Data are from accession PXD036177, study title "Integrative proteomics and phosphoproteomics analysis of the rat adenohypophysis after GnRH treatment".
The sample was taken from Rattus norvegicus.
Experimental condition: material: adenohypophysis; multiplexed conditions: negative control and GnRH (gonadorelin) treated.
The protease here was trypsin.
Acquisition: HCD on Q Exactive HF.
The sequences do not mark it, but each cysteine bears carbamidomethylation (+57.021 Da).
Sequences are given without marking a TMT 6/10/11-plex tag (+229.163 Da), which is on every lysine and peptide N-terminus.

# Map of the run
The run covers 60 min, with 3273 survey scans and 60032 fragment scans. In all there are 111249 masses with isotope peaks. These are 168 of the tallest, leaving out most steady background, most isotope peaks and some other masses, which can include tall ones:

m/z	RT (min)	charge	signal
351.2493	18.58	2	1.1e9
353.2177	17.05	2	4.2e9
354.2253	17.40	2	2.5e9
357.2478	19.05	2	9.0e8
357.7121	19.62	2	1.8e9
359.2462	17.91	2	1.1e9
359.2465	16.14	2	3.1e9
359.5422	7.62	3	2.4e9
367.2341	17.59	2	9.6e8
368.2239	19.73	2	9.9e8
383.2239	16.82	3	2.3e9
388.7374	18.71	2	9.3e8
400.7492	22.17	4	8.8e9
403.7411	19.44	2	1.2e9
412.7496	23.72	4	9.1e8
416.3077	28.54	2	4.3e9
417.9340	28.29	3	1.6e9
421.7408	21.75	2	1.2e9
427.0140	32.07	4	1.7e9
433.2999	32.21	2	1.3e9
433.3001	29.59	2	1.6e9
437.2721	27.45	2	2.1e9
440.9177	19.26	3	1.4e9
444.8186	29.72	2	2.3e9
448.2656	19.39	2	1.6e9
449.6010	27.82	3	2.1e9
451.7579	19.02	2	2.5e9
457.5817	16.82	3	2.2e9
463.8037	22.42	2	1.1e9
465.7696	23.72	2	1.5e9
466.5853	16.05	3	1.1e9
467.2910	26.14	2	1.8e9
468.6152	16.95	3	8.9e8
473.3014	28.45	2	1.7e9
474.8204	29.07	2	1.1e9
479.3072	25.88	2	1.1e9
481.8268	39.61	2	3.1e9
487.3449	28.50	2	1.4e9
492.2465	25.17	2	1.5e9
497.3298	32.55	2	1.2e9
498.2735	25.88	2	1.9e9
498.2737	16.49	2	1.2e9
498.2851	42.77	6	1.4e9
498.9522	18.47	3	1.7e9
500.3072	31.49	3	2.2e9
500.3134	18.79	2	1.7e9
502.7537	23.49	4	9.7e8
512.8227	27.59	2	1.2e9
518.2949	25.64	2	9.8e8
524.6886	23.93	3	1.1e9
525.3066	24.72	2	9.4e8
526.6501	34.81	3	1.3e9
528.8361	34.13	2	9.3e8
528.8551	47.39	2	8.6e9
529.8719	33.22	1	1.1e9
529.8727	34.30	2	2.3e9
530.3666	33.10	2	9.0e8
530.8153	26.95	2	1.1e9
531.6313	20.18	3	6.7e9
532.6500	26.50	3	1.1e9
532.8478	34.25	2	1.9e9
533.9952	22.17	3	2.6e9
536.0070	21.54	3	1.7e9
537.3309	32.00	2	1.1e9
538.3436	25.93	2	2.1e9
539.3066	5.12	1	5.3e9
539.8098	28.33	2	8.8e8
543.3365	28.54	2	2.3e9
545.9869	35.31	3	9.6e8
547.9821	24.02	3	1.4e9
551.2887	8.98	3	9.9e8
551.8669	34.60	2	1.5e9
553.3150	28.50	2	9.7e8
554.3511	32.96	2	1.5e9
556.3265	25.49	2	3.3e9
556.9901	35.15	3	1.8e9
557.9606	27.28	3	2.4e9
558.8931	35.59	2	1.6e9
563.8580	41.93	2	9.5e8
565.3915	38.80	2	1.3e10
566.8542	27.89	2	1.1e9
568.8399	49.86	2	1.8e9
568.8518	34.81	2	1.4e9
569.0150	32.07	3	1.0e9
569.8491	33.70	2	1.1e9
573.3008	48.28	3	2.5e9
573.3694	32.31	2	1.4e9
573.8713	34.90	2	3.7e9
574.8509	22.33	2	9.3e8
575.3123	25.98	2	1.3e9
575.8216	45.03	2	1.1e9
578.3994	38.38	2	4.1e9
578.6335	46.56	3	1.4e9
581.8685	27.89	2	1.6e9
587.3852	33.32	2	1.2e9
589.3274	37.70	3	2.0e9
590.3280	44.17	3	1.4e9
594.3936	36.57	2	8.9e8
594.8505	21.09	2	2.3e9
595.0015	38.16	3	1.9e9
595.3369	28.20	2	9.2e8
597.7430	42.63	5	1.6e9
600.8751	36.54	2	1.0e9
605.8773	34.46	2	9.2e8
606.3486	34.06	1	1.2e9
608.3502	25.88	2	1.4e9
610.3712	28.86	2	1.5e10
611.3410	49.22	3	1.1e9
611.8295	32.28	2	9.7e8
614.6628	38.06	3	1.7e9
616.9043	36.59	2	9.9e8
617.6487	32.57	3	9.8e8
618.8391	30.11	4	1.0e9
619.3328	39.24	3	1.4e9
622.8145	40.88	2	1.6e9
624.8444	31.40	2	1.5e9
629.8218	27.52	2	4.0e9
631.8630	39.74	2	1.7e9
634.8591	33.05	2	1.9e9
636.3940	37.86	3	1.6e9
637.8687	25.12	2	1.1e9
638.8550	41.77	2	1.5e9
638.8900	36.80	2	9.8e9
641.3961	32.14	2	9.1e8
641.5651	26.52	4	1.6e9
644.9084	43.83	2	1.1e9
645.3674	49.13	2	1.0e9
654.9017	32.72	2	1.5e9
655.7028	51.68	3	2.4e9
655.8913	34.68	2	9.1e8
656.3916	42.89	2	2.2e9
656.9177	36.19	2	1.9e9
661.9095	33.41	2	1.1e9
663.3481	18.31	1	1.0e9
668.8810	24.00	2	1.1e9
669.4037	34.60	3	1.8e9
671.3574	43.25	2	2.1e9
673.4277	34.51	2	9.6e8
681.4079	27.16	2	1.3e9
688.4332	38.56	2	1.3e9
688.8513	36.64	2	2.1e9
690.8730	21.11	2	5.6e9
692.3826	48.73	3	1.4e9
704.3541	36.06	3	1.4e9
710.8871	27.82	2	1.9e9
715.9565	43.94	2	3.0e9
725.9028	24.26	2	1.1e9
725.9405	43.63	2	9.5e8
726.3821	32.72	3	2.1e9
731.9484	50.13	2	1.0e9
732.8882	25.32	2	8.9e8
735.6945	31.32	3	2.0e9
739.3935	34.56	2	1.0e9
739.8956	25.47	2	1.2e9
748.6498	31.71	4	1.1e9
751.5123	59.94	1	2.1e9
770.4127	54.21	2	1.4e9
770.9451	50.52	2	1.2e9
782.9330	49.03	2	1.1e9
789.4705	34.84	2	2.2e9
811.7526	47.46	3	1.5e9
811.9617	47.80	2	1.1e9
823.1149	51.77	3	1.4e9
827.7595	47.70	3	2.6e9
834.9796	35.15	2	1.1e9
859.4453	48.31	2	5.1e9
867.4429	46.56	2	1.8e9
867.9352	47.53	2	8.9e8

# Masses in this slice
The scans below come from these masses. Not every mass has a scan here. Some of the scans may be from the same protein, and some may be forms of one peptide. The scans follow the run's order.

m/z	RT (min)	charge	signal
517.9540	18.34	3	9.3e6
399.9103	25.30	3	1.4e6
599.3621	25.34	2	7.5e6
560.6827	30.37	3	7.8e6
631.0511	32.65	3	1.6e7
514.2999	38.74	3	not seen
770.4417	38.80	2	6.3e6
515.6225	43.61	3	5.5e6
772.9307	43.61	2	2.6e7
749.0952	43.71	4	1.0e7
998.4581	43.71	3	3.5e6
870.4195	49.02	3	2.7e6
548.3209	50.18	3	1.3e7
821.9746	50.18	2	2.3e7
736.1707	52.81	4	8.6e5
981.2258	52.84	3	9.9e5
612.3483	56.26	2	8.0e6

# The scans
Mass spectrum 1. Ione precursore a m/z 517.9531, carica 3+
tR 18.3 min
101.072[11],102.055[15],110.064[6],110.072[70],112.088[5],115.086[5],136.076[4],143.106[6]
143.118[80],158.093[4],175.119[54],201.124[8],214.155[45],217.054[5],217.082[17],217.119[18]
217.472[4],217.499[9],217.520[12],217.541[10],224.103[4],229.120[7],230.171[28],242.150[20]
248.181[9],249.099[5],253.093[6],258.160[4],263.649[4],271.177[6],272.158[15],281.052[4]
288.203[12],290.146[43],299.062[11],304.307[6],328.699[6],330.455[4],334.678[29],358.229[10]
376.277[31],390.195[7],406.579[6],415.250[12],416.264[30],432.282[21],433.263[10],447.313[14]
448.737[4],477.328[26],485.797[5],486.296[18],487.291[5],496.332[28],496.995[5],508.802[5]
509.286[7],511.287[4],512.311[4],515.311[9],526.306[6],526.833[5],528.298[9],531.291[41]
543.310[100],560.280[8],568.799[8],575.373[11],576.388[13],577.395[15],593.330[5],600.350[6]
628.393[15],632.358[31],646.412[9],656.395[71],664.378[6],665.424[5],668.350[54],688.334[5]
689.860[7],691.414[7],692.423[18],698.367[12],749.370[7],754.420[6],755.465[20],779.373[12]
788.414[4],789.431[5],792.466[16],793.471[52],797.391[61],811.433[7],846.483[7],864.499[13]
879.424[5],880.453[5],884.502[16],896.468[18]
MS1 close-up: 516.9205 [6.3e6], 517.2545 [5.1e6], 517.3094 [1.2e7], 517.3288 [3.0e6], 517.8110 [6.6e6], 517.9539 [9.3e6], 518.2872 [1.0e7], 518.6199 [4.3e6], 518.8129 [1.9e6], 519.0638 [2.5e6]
Potential peptides:
1. QGQLVEHDQLR (prob. 99%)
Ion assignments: imm(Q) = 101.072, imm(E) = 102.055, imm(H) = 110.072, imm(R-NH3) = 112.088, y1-NH3+ = 158.093, y1+ = 175.119, internal VE-CO = 201.124, internal QL-CO = 214.155, internal VE = 229.120, cleaved tag = 230.171, internal QL = 242.150, internal HD = 253.093, y2-NH3+ = 271.177, y2+ = 288.203, y5++ = 334.678, b1+ = 358.229, y6-H2O++ = 390.195, b2+ = 415.250, y3+ = 416.264, y7++ = 448.737, b7++ = 511.287, a3+ = 515.311, y4+ = 531.291, b3+ = 543.310, b8-NH3++ = 560.280, b8++ = 568.799, b4+ = 656.395, y5+ = 668.350, b5+ = 755.465, y6-H2O+ = 779.373, y6+ = 797.391, y7-NH3+ = 879.424, b6+ = 884.502, y7+ = 896.468

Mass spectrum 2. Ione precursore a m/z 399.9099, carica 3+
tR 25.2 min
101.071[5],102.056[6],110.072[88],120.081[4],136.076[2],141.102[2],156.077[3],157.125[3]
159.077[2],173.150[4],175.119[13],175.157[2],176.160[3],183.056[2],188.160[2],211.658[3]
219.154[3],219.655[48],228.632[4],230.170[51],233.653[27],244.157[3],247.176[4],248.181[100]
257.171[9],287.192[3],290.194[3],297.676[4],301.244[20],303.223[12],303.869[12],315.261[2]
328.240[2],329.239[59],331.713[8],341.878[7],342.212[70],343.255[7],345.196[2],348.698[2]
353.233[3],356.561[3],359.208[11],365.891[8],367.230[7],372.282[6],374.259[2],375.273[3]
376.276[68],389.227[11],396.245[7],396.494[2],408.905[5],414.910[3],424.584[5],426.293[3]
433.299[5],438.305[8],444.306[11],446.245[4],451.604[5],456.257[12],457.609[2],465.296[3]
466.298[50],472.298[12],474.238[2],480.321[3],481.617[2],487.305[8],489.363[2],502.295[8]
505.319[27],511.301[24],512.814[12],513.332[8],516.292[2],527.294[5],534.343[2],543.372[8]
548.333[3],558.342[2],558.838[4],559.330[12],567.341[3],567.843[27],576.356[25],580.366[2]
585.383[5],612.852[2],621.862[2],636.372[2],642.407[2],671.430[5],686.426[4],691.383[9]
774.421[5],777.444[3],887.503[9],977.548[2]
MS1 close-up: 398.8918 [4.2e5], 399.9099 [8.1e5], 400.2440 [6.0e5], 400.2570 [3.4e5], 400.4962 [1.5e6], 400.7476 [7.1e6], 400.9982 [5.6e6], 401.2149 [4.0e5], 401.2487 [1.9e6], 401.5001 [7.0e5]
Potential peptides:
1. LTVQAPPSR (prob. 90%)
Ion assignments: imm(Q) = 101.071, y1+ = 175.119, y4++ = 228.632, cleaved tag = 230.170, a1+ = 315.261, b1+ = 343.255, y3+ = 359.208, b2-H2O+ = 426.293, b2+ = 444.306, y4+ = 456.257, y5+ = 527.294, b3+ = 543.372, b4+ = 671.430

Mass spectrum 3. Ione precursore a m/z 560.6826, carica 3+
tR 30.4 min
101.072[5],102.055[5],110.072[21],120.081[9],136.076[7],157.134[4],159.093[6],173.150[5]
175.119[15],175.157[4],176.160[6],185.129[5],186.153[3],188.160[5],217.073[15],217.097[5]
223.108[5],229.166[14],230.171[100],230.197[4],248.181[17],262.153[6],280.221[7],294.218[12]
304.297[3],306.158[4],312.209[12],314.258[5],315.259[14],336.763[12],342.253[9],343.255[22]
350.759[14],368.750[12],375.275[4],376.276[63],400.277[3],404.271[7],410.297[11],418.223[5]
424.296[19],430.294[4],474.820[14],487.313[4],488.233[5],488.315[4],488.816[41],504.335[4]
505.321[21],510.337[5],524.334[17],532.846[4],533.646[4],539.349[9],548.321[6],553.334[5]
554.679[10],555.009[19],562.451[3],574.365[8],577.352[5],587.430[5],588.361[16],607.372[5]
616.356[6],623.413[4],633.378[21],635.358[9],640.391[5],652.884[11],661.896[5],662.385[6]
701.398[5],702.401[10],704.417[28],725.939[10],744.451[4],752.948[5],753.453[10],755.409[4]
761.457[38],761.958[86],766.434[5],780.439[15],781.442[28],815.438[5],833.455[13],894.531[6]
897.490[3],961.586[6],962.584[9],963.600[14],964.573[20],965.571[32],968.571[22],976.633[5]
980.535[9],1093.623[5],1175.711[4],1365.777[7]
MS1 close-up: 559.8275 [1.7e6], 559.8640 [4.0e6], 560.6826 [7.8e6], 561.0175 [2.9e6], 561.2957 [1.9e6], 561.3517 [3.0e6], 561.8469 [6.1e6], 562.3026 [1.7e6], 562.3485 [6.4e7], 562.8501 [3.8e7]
Potential peptides:
1. KLFEAQEK (prob. 99%)
Ion assignments: imm(Q) = 101.072, imm(E) = 102.055, imm(F) = 120.081, cleaved tag = 230.171, b1++ = 294.218, b2-NH3++ = 342.253, b2++ = 350.759, y1+ = 376.276, b3++ = 424.296, y2-H2O+ = 487.313, b4++ = 488.816, y2+ = 505.321, b5++ = 524.334, p-H2O+++ = 554.679, p-NH3+++ = 555.009, b1+ = 587.430, b6++ = 588.361, y3-NH3+ = 616.356, y3+ = 633.378, b7++ = 652.884, y4+ = 704.417, y5-H2O+ = 815.438, y5+ = 833.455, b4+ = 976.633, y6+ = 980.535, y7+ = 1093.623, b6+ = 1175.711

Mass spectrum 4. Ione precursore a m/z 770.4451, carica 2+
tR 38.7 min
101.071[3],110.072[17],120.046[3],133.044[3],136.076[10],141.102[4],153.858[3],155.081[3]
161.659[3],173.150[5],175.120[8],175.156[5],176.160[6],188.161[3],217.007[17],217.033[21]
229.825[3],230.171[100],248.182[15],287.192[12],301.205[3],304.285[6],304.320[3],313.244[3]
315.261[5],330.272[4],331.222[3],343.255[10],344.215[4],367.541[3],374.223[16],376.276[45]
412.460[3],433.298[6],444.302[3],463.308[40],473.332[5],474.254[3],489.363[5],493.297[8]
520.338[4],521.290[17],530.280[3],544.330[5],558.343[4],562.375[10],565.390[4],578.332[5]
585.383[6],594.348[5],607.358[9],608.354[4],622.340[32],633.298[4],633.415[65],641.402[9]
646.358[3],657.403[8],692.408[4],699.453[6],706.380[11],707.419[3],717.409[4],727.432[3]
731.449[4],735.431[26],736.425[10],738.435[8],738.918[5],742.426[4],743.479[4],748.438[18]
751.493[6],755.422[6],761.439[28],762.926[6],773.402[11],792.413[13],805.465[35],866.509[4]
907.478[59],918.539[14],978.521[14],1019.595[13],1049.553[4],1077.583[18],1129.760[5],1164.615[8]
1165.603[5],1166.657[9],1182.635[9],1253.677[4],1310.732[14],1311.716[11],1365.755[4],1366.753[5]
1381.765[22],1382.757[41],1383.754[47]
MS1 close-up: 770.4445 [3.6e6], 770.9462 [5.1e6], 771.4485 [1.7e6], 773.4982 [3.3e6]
Potential peptides:
1. GSFTIGDAVSK (prob. 99%)
Ion assignments: cleaved tag = 230.171, b1+ = 287.192, b2+ = 374.223, y1+ = 376.276, y2+ = 463.308, a3+ = 493.297, b3+ = 521.290, y3+ = 562.375, a4+ = 594.348, b4+ = 622.340, y4+ = 633.415, b5-H2O+ = 717.409, b5+ = 735.431, y5+ = 748.438, p-H2O++ = 761.439, y6+ = 805.465, b7+ = 907.478, y7+ = 918.539, b8+ = 978.521, y8+ = 1019.595, b9+ = 1077.583, b10+ = 1164.615, y9+ = 1166.657, y10+ = 1253.677

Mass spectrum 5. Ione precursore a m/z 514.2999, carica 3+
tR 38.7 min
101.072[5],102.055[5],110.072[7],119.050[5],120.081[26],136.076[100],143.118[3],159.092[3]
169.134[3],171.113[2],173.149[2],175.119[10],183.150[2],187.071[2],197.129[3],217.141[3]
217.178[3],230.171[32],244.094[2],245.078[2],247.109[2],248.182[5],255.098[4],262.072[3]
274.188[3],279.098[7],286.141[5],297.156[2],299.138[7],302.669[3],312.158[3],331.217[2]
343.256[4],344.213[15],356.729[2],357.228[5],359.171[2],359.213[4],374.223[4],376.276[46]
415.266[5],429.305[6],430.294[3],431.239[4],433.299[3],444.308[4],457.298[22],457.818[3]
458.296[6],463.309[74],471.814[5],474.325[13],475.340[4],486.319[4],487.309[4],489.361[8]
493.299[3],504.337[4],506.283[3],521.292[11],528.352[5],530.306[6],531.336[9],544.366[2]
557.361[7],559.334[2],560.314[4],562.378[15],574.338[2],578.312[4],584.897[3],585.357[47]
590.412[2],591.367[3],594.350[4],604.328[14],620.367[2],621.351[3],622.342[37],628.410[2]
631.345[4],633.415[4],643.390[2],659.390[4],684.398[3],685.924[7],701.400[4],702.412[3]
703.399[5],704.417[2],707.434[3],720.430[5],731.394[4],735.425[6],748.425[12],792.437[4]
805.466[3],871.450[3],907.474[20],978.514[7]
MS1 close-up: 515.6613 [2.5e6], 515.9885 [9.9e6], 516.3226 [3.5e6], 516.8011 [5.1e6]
Potential peptides:
1. GSFTIGDAVSK via the M+1 peak (prob. 99%)
Ion assignments: imm(F) = 120.081, cleaved tag = 230.171, internal GDA = 244.094, internal IGD = 286.141, b2+ = 374.223, y1+ = 376.276, y2+ = 463.309, a3+ = 493.299, b3+ = 521.292, y3-H2O+ = 544.366, y3+ = 562.378, a4+ = 594.350, b4-H2O+ = 604.328, b4+ = 622.342, y4+ = 633.415, a5+ = 707.434, b5+ = 735.425, y6+ = 805.466, b7+ = 907.474, b8+ = 978.514

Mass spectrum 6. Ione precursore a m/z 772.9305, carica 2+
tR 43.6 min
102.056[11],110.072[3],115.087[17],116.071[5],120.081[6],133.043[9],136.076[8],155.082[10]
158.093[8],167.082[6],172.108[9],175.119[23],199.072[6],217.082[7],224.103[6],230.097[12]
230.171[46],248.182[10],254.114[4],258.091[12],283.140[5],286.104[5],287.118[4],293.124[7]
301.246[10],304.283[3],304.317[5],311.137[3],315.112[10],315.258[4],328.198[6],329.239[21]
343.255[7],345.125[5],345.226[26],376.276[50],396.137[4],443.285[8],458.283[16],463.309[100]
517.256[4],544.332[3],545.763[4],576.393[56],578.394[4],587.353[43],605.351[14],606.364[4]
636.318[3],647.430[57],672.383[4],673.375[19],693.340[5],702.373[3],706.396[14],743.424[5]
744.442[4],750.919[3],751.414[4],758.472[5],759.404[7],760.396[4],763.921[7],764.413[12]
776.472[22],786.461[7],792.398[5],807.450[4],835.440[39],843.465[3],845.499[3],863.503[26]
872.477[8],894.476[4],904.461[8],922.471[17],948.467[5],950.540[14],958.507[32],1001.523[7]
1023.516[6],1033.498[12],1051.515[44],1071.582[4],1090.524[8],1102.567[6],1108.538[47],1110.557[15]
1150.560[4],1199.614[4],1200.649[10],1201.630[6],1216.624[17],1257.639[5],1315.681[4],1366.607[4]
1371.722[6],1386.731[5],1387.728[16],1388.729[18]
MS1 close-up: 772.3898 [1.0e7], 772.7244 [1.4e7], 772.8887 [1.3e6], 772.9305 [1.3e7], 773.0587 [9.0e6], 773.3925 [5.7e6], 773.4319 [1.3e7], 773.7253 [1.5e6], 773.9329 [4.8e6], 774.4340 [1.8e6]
Potential peptides:
1. VNTEIGDLEGLR (prob. 99%)
Ion assignments: imm(E) = 102.056, y1-NH3+ = 158.093, y1+ = 175.119, cleaved tag = 230.171, a1+ = 301.246, y3-NH3+ = 328.198, b1+ = 329.239, y3+ = 345.226, b2+ = 443.285, b3+ = 544.332, y5+ = 587.353, b4+ = 673.375, y6+ = 702.373, y7+ = 759.404, p-H2O++ = 763.921, p-NH3++ = 764.413, b5+ = 786.461, b6+ = 843.465, y8+ = 872.477, b7+ = 958.507, y9+ = 1001.523, b8+ = 1071.582, y10+ = 1102.567, b9+ = 1200.649, y11+ = 1216.624, b10+ = 1257.639
Probable co-eluting peptide: LDFTESEGPCSSEALSK/3 at m/z 772.39, with y1+ = 376.276, b2+ = 458.283, y2+ = 463.309, y3+ = 576.393, b3+ = 605.351, y4+ = 647.430, b4+ = 706.396, y5+ = 776.472, b5+ = 835.440, y6+ = 863.503, b6+ = 922.471, y7+ = 950.540, b7+ = 1051.515, b8+ = 1108.538

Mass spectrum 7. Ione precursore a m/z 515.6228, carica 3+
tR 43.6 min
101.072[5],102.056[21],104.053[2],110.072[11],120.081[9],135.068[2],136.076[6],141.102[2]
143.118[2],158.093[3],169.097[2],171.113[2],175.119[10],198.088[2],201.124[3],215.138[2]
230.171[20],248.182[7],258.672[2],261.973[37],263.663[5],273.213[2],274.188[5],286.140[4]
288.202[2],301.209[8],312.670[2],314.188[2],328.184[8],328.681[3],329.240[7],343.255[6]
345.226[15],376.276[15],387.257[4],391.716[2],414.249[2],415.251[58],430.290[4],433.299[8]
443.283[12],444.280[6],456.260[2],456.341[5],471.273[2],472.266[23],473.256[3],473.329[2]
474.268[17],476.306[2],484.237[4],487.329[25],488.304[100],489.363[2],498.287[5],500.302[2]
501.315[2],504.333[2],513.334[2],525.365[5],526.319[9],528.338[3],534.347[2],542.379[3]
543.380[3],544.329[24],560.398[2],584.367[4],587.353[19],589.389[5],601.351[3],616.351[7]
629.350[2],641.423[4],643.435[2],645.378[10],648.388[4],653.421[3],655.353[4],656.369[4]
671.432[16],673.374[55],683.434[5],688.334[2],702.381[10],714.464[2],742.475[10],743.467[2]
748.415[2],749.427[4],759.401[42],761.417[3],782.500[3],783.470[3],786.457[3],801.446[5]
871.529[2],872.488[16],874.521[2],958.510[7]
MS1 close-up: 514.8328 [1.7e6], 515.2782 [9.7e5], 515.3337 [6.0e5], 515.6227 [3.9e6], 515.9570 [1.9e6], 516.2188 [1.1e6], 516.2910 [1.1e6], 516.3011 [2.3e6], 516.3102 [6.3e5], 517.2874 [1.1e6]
Same neutral mass as scan 6, at another charge and at about the same time. Recurring here: that scan's b5+, b7+, y1+, y3+, y5+, y6+, y7+ and y8+.
Potential peptides:
1. VNTEIGDLEGLR (prob. 99%)
Ion assignments: imm(E) = 102.056, y1-NH3+ = 158.093, y1+ = 175.119, cleaved tag = 230.171, internal IGD = 286.140, y2+ = 288.202, b1+ = 329.240, y3+ = 345.226, b2+ = 443.283, y4-H2O+ = 456.260, y4+ = 474.268, b3-H2O+ = 526.319, b3+ = 544.329, y5+ = 587.353, a4+ = 645.378, b4+ = 673.374, y6+ = 702.381, y7+ = 759.401, b5+ = 786.457, y8+ = 872.488, b7+ = 958.510

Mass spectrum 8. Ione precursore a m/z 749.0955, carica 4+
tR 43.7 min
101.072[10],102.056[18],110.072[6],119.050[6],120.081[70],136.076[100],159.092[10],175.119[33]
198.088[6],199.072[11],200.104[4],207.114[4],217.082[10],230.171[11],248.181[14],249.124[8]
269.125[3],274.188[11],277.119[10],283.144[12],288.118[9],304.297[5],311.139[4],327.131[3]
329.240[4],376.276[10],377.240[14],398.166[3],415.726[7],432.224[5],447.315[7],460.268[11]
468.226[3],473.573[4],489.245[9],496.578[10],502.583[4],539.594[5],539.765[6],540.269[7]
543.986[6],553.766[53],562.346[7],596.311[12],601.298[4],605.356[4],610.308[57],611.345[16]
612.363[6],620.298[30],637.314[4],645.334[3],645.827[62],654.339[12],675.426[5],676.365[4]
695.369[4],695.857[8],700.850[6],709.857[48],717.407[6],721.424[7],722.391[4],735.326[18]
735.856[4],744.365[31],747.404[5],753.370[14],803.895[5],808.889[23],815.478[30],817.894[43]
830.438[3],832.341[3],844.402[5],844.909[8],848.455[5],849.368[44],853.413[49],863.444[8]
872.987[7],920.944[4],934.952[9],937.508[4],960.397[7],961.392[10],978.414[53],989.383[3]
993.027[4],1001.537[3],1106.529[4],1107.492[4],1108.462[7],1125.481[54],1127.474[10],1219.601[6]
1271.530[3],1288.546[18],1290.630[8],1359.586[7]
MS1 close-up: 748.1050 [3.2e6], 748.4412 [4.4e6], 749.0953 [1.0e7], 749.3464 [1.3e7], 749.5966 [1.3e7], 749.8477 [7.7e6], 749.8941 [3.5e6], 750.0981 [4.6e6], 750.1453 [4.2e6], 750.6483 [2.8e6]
Potential peptides:
1. FPHHDNELAQSEAYFENDCWVR (prob. 99%)
Ion assignments: imm(Q) = 101.072, imm(E) = 102.056, imm(H) = 110.072, imm(F) = 120.081, imm(Y) = 136.076, imm(W) = 159.092, y1+ = 175.119, internal SE-H2O = 199.072, internal AQ = 200.104, internal SE = 217.082, cleaved tag = 230.171, internal FE-CO = 249.124, y2+ = 274.188, internal FE = 277.119, internal YF-CO = 283.144, internal SEA = 288.118, internal YF = 311.139, b1+ = 377.240, b5++ = 432.224, y3+ = 460.268, b10+++ = 473.573, b6++ = 489.245, b11+++ = 502.583, b7++ = 553.766, b8-H2O++ = 601.298, b8++ = 610.308, y4+ = 620.298, b9-NH3++ = 637.314, b9++ = 645.827, b10-H2O++ = 700.850, b10++ = 709.857, y5+ = 735.326, b11-H2O++ = 744.365, b11++ = 753.370, b12-H2O++ = 808.889, b12++ = 817.894, y6-NH3+ = 832.341, b13-H2O++ = 844.402, b13-H2O++ iso1 = 844.909, y6+ = 849.368, b13++ = 853.413, b5+ = 863.444, b14++ = 934.952, y7-H2O+ = 960.397, y7-NH3+ = 961.392, y7+ = 978.414, b7+ = 1106.529, y8-NH3+ = 1108.462, y8+ = 1125.481, b8+ = 1219.601, y9+ = 1288.546, y10+ = 1359.586

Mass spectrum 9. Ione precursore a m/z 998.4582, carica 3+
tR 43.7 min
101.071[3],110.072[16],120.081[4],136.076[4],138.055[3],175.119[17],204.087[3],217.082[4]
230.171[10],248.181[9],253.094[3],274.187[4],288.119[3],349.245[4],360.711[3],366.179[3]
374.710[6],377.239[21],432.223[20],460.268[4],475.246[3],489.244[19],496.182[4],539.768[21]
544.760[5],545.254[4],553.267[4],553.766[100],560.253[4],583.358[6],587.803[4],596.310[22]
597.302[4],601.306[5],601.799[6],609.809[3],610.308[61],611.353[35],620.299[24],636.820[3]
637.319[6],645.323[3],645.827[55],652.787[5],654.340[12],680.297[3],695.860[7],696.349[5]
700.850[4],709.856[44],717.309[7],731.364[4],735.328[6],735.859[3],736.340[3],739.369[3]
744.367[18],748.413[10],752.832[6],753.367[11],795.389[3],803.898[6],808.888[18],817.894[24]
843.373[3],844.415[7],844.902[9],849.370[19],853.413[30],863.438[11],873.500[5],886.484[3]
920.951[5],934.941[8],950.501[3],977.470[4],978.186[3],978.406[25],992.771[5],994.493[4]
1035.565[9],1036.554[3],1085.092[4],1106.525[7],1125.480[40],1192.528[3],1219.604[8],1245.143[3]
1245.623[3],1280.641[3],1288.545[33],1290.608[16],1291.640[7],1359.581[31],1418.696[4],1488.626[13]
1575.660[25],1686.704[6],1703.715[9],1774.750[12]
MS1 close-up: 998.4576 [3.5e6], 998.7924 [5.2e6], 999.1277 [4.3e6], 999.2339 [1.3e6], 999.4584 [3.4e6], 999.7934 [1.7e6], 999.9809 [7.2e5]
The same neutral mass as scan 8, at another charge and at about the same time. Shared peaks include that scan's y3+, y4+, y5+, y6+, y7+, y8+, y9+ and y10+.
Potential peptides:
1. FPHHDNELAQSEAYFENDCWVR (prob. 99%)
Ion assignments: imm(Q) = 101.071, imm(H) = 110.072, imm(F) = 120.081, imm(Y) = 136.076, y1+ = 175.119, internal SE = 217.082, cleaved tag = 230.171, internal HD = 253.094, y2+ = 274.187, internal SEA = 288.119, a1+ = 349.245, b4++ = 374.710, b1+ = 377.239, b5++ = 432.223, y3+ = 460.268, b6++ = 489.244, internal HDNE = 496.182, b7-H2O++ = 544.760, b7-NH3++ = 545.254, b7++ = 553.766, a3+ = 583.358, b8-H2O++ = 601.306, b8-NH3++ = 601.799, b8++ = 610.308, b3+ = 611.353, y4+ = 620.299, b9-H2O++ = 636.820, b9-NH3++ = 637.319, b9++ = 645.827, y10++ = 680.297, b10-H2O++ = 700.850, b10++ = 709.856, y5-H2O+ = 717.309, y5+ = 735.328, b11-H2O++ = 744.367, b4+ = 748.413, b11++ = 753.367, b12-H2O++ = 808.888, b12++ = 817.894, b13-H2O++ = 844.415, b13-NH3++ = 844.902, y6+ = 849.370, b13++ = 853.413, b5+ = 863.438, b14++ = 934.941, y7+ = 978.406, b7+ = 1106.525, y8+ = 1125.480, b8+ = 1219.604, y9+ = 1288.545, y10+ = 1359.581, b10+ = 1418.696, y11+ = 1488.626, y12+ = 1575.660, y13-NH3+ = 1686.704, y13+ = 1703.715, y14+ = 1774.750

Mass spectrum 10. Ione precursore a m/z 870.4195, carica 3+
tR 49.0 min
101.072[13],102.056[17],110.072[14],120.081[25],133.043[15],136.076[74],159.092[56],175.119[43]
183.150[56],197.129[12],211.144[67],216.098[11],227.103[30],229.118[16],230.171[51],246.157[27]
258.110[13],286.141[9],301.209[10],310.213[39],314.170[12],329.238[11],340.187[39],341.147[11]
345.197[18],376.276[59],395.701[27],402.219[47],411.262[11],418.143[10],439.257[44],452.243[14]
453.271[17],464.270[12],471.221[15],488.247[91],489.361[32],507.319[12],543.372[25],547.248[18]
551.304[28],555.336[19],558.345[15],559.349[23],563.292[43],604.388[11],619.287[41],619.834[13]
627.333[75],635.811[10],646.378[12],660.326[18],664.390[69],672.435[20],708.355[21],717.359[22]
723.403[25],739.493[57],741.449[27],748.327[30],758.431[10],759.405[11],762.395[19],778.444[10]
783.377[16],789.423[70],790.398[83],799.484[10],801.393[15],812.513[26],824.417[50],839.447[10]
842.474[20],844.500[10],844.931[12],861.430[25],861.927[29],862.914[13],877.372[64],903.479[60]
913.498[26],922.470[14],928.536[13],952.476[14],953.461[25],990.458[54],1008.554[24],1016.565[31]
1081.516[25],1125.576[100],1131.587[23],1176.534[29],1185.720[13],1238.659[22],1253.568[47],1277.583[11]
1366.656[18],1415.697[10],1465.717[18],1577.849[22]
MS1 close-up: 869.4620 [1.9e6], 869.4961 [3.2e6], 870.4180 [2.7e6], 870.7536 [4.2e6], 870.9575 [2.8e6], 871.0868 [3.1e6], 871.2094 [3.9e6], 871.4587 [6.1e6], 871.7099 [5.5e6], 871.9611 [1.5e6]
Potential peptides:
1. GDPQYLLDSNTWIEEMPSER (prob. 99%)
Ion assignments: imm(Q) = 101.072, imm(E) = 102.056, imm(Y) = 136.076, imm(W) = 159.092, y1+ = 175.119, cleaved tag = 230.171, internal DPQ = 341.147, b2+ = 402.219, y4-NH3+ = 471.221, y4+ = 488.247, y5+ = 619.287, b4+ = 627.333, y6+ = 748.327, a5+ = 762.395, b5+ = 790.398, y7+ = 877.372, b6+ = 903.479, y8+ = 990.458, b7+ = 1016.565, b8+ = 1131.587, y9+ = 1176.534, y10+ = 1277.583, b11-H2O+ = 1415.697

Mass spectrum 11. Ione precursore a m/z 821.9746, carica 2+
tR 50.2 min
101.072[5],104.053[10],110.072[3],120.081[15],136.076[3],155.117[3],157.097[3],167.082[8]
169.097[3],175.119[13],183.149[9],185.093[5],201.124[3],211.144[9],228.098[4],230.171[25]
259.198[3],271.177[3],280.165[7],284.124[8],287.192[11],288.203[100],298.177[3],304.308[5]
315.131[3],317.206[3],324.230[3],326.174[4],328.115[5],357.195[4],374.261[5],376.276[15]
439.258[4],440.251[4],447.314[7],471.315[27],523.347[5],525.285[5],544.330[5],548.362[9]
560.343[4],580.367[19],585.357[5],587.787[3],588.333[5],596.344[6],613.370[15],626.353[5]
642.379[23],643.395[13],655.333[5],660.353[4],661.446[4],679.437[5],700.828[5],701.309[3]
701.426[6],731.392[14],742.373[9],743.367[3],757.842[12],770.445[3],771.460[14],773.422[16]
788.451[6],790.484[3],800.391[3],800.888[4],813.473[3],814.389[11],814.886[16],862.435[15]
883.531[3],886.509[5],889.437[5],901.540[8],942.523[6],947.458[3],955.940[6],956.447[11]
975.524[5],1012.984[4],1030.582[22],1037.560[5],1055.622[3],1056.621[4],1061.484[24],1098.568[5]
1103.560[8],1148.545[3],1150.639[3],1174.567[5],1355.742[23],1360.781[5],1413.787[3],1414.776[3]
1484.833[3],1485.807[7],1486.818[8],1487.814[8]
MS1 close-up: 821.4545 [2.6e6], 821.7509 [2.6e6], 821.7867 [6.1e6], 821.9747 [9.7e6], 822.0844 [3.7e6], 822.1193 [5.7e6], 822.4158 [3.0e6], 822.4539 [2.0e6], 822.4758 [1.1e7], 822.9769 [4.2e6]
Potential peptides:
1. GPGFLSIEPLDLR (prob. 99%)
Ion assignments: imm(F) = 120.081, y1+ = 175.119, cleaved tag = 230.171, a1+ = 259.198, y2-NH3+ = 271.177, b1+ = 287.192, y2+ = 288.203, internal PLD = 326.174, internal PLDL = 439.258, a4+ = 560.343, b4+ = 588.333, y5-NH3+ = 596.344, y5+ = 613.370, b5+ = 701.426, b6-H2O+ = 770.445, b6+ = 788.451, b7-H2O+ = 883.531, b7+ = 901.540, y8+ = 942.523, b8+ = 1030.582, y9+ = 1055.622, b11+ = 1355.742
Probable co-eluting peptide: NVTVQPDDPISFMQLTAK/3 at m/z 821.45, with y1+ = 376.276, y2+ = 447.314, b3+ = 544.330, y3+ = 548.362, b4+ = 643.395, y4+ = 661.446, b5+ = 771.460, b8+ = 1098.568

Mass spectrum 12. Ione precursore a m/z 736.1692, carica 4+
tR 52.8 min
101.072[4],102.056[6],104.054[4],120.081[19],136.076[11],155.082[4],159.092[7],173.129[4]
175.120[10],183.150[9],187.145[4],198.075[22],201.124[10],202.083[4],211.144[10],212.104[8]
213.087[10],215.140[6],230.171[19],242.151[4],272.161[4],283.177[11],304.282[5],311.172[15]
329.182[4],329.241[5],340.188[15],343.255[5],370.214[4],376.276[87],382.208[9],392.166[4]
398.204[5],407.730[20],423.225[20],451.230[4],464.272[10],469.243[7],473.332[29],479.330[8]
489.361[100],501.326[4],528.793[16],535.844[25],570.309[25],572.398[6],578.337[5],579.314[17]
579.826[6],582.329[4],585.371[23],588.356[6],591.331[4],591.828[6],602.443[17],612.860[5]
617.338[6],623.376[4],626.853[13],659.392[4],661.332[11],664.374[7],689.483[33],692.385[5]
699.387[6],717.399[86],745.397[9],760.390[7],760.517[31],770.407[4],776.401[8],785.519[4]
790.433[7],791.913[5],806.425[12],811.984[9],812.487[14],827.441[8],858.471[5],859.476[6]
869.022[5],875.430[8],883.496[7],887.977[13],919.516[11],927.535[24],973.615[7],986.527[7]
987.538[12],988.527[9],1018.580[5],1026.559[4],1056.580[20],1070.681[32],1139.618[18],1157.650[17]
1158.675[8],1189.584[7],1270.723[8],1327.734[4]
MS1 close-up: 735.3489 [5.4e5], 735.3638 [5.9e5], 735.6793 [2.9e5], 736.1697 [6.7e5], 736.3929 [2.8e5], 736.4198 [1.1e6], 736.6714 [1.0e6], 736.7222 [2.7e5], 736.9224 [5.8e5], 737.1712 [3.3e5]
Potential peptides:
1. VTASEPLETLGSEGALSPGGVASLLK (prob. 99%)
Ion assignments: imm(E) = 102.056, internal PG = 155.082, internal LS-CO = 173.129, internal PL-CO = 183.150, internal TL-CO = 187.145, internal LS = 201.124, internal PL = 211.144, internal PGG = 212.104, internal TL = 215.140, cleaved tag = 230.171, internal GAL = 242.151, internal TLG = 272.161, internal PGGV = 311.172, internal GALS = 329.182, b1+ = 329.241, internal EPL = 340.188, y1+ = 376.276, internal PGGVA = 382.208, internal PGGVAS = 469.243, a3+ = 473.332, y2+ = 489.361, b3+ = 501.326, y9++ = 535.844, b4+ = 588.356, y3+ = 602.443, y4+ = 689.483, b5-H2O+ = 699.387, b5+ = 717.399, y5+ = 760.517, b7+ = 927.535, y8+ = 973.615, b8+ = 1056.580, y9+ = 1070.681, b9-H2O+ = 1139.618, b10+ = 1270.723, b11+ = 1327.734
Probable co-eluting peptide: DFVTNLVNSLDVGSDNIR/3 at m/z 736.39, with y1+ = 175.120, y6+ = 661.332, b4+ = 692.385, b5+ = 806.425, y8+ = 875.430, b6+ = 919.516, b7+ = 1018.580, y11+ = 1189.584

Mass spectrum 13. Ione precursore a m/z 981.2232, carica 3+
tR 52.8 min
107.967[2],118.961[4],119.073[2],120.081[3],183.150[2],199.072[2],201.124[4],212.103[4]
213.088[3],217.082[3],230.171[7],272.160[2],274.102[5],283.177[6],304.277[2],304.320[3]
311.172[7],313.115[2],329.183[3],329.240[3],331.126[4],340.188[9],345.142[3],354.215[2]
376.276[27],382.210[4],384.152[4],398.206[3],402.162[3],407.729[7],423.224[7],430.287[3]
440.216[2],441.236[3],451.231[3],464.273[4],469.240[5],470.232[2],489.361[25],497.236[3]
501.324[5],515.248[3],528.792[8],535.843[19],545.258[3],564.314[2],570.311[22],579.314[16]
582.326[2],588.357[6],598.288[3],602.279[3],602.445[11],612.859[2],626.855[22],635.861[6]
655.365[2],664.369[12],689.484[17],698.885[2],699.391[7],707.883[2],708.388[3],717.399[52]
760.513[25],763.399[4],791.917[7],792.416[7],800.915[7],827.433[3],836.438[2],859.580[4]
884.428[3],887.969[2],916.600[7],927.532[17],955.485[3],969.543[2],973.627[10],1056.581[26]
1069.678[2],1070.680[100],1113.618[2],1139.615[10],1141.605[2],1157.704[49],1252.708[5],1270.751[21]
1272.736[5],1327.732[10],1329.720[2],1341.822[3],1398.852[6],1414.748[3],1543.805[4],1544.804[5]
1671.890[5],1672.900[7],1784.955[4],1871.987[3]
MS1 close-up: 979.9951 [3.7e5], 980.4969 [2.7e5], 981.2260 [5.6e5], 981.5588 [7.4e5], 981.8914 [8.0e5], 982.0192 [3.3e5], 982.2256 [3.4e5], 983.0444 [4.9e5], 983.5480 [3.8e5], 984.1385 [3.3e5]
The same neutral mass as scan 12, in a different charge state and at about the same time. Recurring here: scan 12's y1+, y2+, y3+, y4+, y5+, y8+, y9+ and y9++.
Potential peptides:
1. VTASEPLETLGSEGALSPGGVASLLK (prob. 99%)
Ion assignments: internal SE-H2O = 199.072, internal LS = 201.124, internal PGG = 212.103, internal SE = 217.082, cleaved tag = 230.171, internal TLG = 272.160, internal GSE = 274.102, internal PGGV = 311.172, internal GALS = 329.183, b1+ = 329.240, internal GSEG = 331.126, internal EPL = 340.188, internal SEGA = 345.142, y1+ = 376.276, internal PGGVA = 382.210, b2+ = 430.287, internal PLET = 441.236, internal PGGVAS = 469.240, y2+ = 489.361, b3+ = 501.324, y9++ = 535.843, b4+ = 588.357, y3+ = 602.445, y4+ = 689.484, b5-H2O+ = 699.391, b5+ = 717.399, y5+ = 760.513, y6+ = 859.580, y7+ = 916.600, b7+ = 927.532, y8+ = 973.627, b8+ = 1056.581, y9+ = 1070.680, b9-H2O+ = 1139.615, y10+ = 1157.704, b10-H2O+ = 1252.708, b11+ = 1327.732, y12+ = 1341.822, y13+ = 1398.852, b13+ = 1543.805, b13+ iso1 = 1544.804, b16+ = 1784.955, b17+ = 1871.987

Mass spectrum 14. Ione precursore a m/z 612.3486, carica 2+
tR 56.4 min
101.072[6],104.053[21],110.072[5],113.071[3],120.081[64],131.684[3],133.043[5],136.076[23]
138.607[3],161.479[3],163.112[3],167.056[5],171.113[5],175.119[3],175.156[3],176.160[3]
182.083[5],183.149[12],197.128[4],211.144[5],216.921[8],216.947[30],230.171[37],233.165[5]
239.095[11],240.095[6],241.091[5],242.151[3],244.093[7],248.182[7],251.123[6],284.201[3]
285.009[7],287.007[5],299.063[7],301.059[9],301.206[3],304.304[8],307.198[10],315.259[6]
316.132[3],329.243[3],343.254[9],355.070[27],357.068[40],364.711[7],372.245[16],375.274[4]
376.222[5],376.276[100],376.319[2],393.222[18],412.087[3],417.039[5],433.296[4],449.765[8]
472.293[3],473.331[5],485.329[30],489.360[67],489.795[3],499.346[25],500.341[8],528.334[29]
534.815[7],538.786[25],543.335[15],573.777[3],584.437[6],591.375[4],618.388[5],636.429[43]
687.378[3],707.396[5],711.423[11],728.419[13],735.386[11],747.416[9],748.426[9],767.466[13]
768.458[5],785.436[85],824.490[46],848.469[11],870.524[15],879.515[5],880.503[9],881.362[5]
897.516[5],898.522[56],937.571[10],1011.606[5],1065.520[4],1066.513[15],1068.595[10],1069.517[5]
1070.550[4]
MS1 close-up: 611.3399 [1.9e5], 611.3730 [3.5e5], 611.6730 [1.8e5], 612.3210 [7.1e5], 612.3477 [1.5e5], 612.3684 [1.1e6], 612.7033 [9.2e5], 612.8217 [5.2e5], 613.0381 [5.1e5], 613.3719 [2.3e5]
Potential peptides: no confident match
Several fragments fit a peptide of similar m/z: AAIQDGLLGMFLK/3 at m/z 612.37, with b2+ = 372.245, y1+ = 376.276, b3+ = 485.329, y2+ = 489.360, y3+ = 636.429, b5+ = 728.419, y4+ = 767.466, b6+ = 785.436, y5+ = 824.490, b7+ = 898.522, y6+ = 937.571, b8+ = 1011.606

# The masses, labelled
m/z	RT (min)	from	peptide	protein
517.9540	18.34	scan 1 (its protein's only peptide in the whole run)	QGQLVEHDQLR	Tap2 (rests on one peptide)
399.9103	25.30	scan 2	LTVQAPPSR	C4
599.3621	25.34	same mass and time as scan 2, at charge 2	LTVQAPPSR	C4
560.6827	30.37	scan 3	KLFEAQEK	Cars1
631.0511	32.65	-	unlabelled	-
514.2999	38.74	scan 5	GSFTIGDAVSK via the M+1 peak	C4
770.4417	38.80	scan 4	GSFTIGDAVSK	C4
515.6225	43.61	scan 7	VNTEIGDLEGLR	C4
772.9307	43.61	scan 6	VNTEIGDLEGLR	C4
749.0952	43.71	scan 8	FPHHDNELAQSEAYFENDCWVR	Cars1
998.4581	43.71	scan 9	FPHHDNELAQSEAYFENDCWVR	Cars1
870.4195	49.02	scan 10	GDPQYLLDSNTWIEEMPSER	C4
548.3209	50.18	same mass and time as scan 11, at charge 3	GPGFLSIEPLDLR	C4
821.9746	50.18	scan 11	GPGFLSIEPLDLR	C4
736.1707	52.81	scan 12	VTASEPLETLGSEGALSPGGVASLLK	a variant or close relative of C4
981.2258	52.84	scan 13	VTASEPLETLGSEGALSPGGVASLLK	a variant or close relative of C4
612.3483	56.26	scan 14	unlabelled	-

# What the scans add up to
- Scans 2, 4, 5, 6, 7, 10, 11, 12 and 13: 6 peptides of Complement C4 (C4, P08649) or of its close relatives.
- Scans 3, 8 and 9: 2 peptides of Cysteine--tRNA ligase, cytoplasmic (Cars1, A6HYC6). These scans cover residues 454-475 and 809-816 of its 831 residues.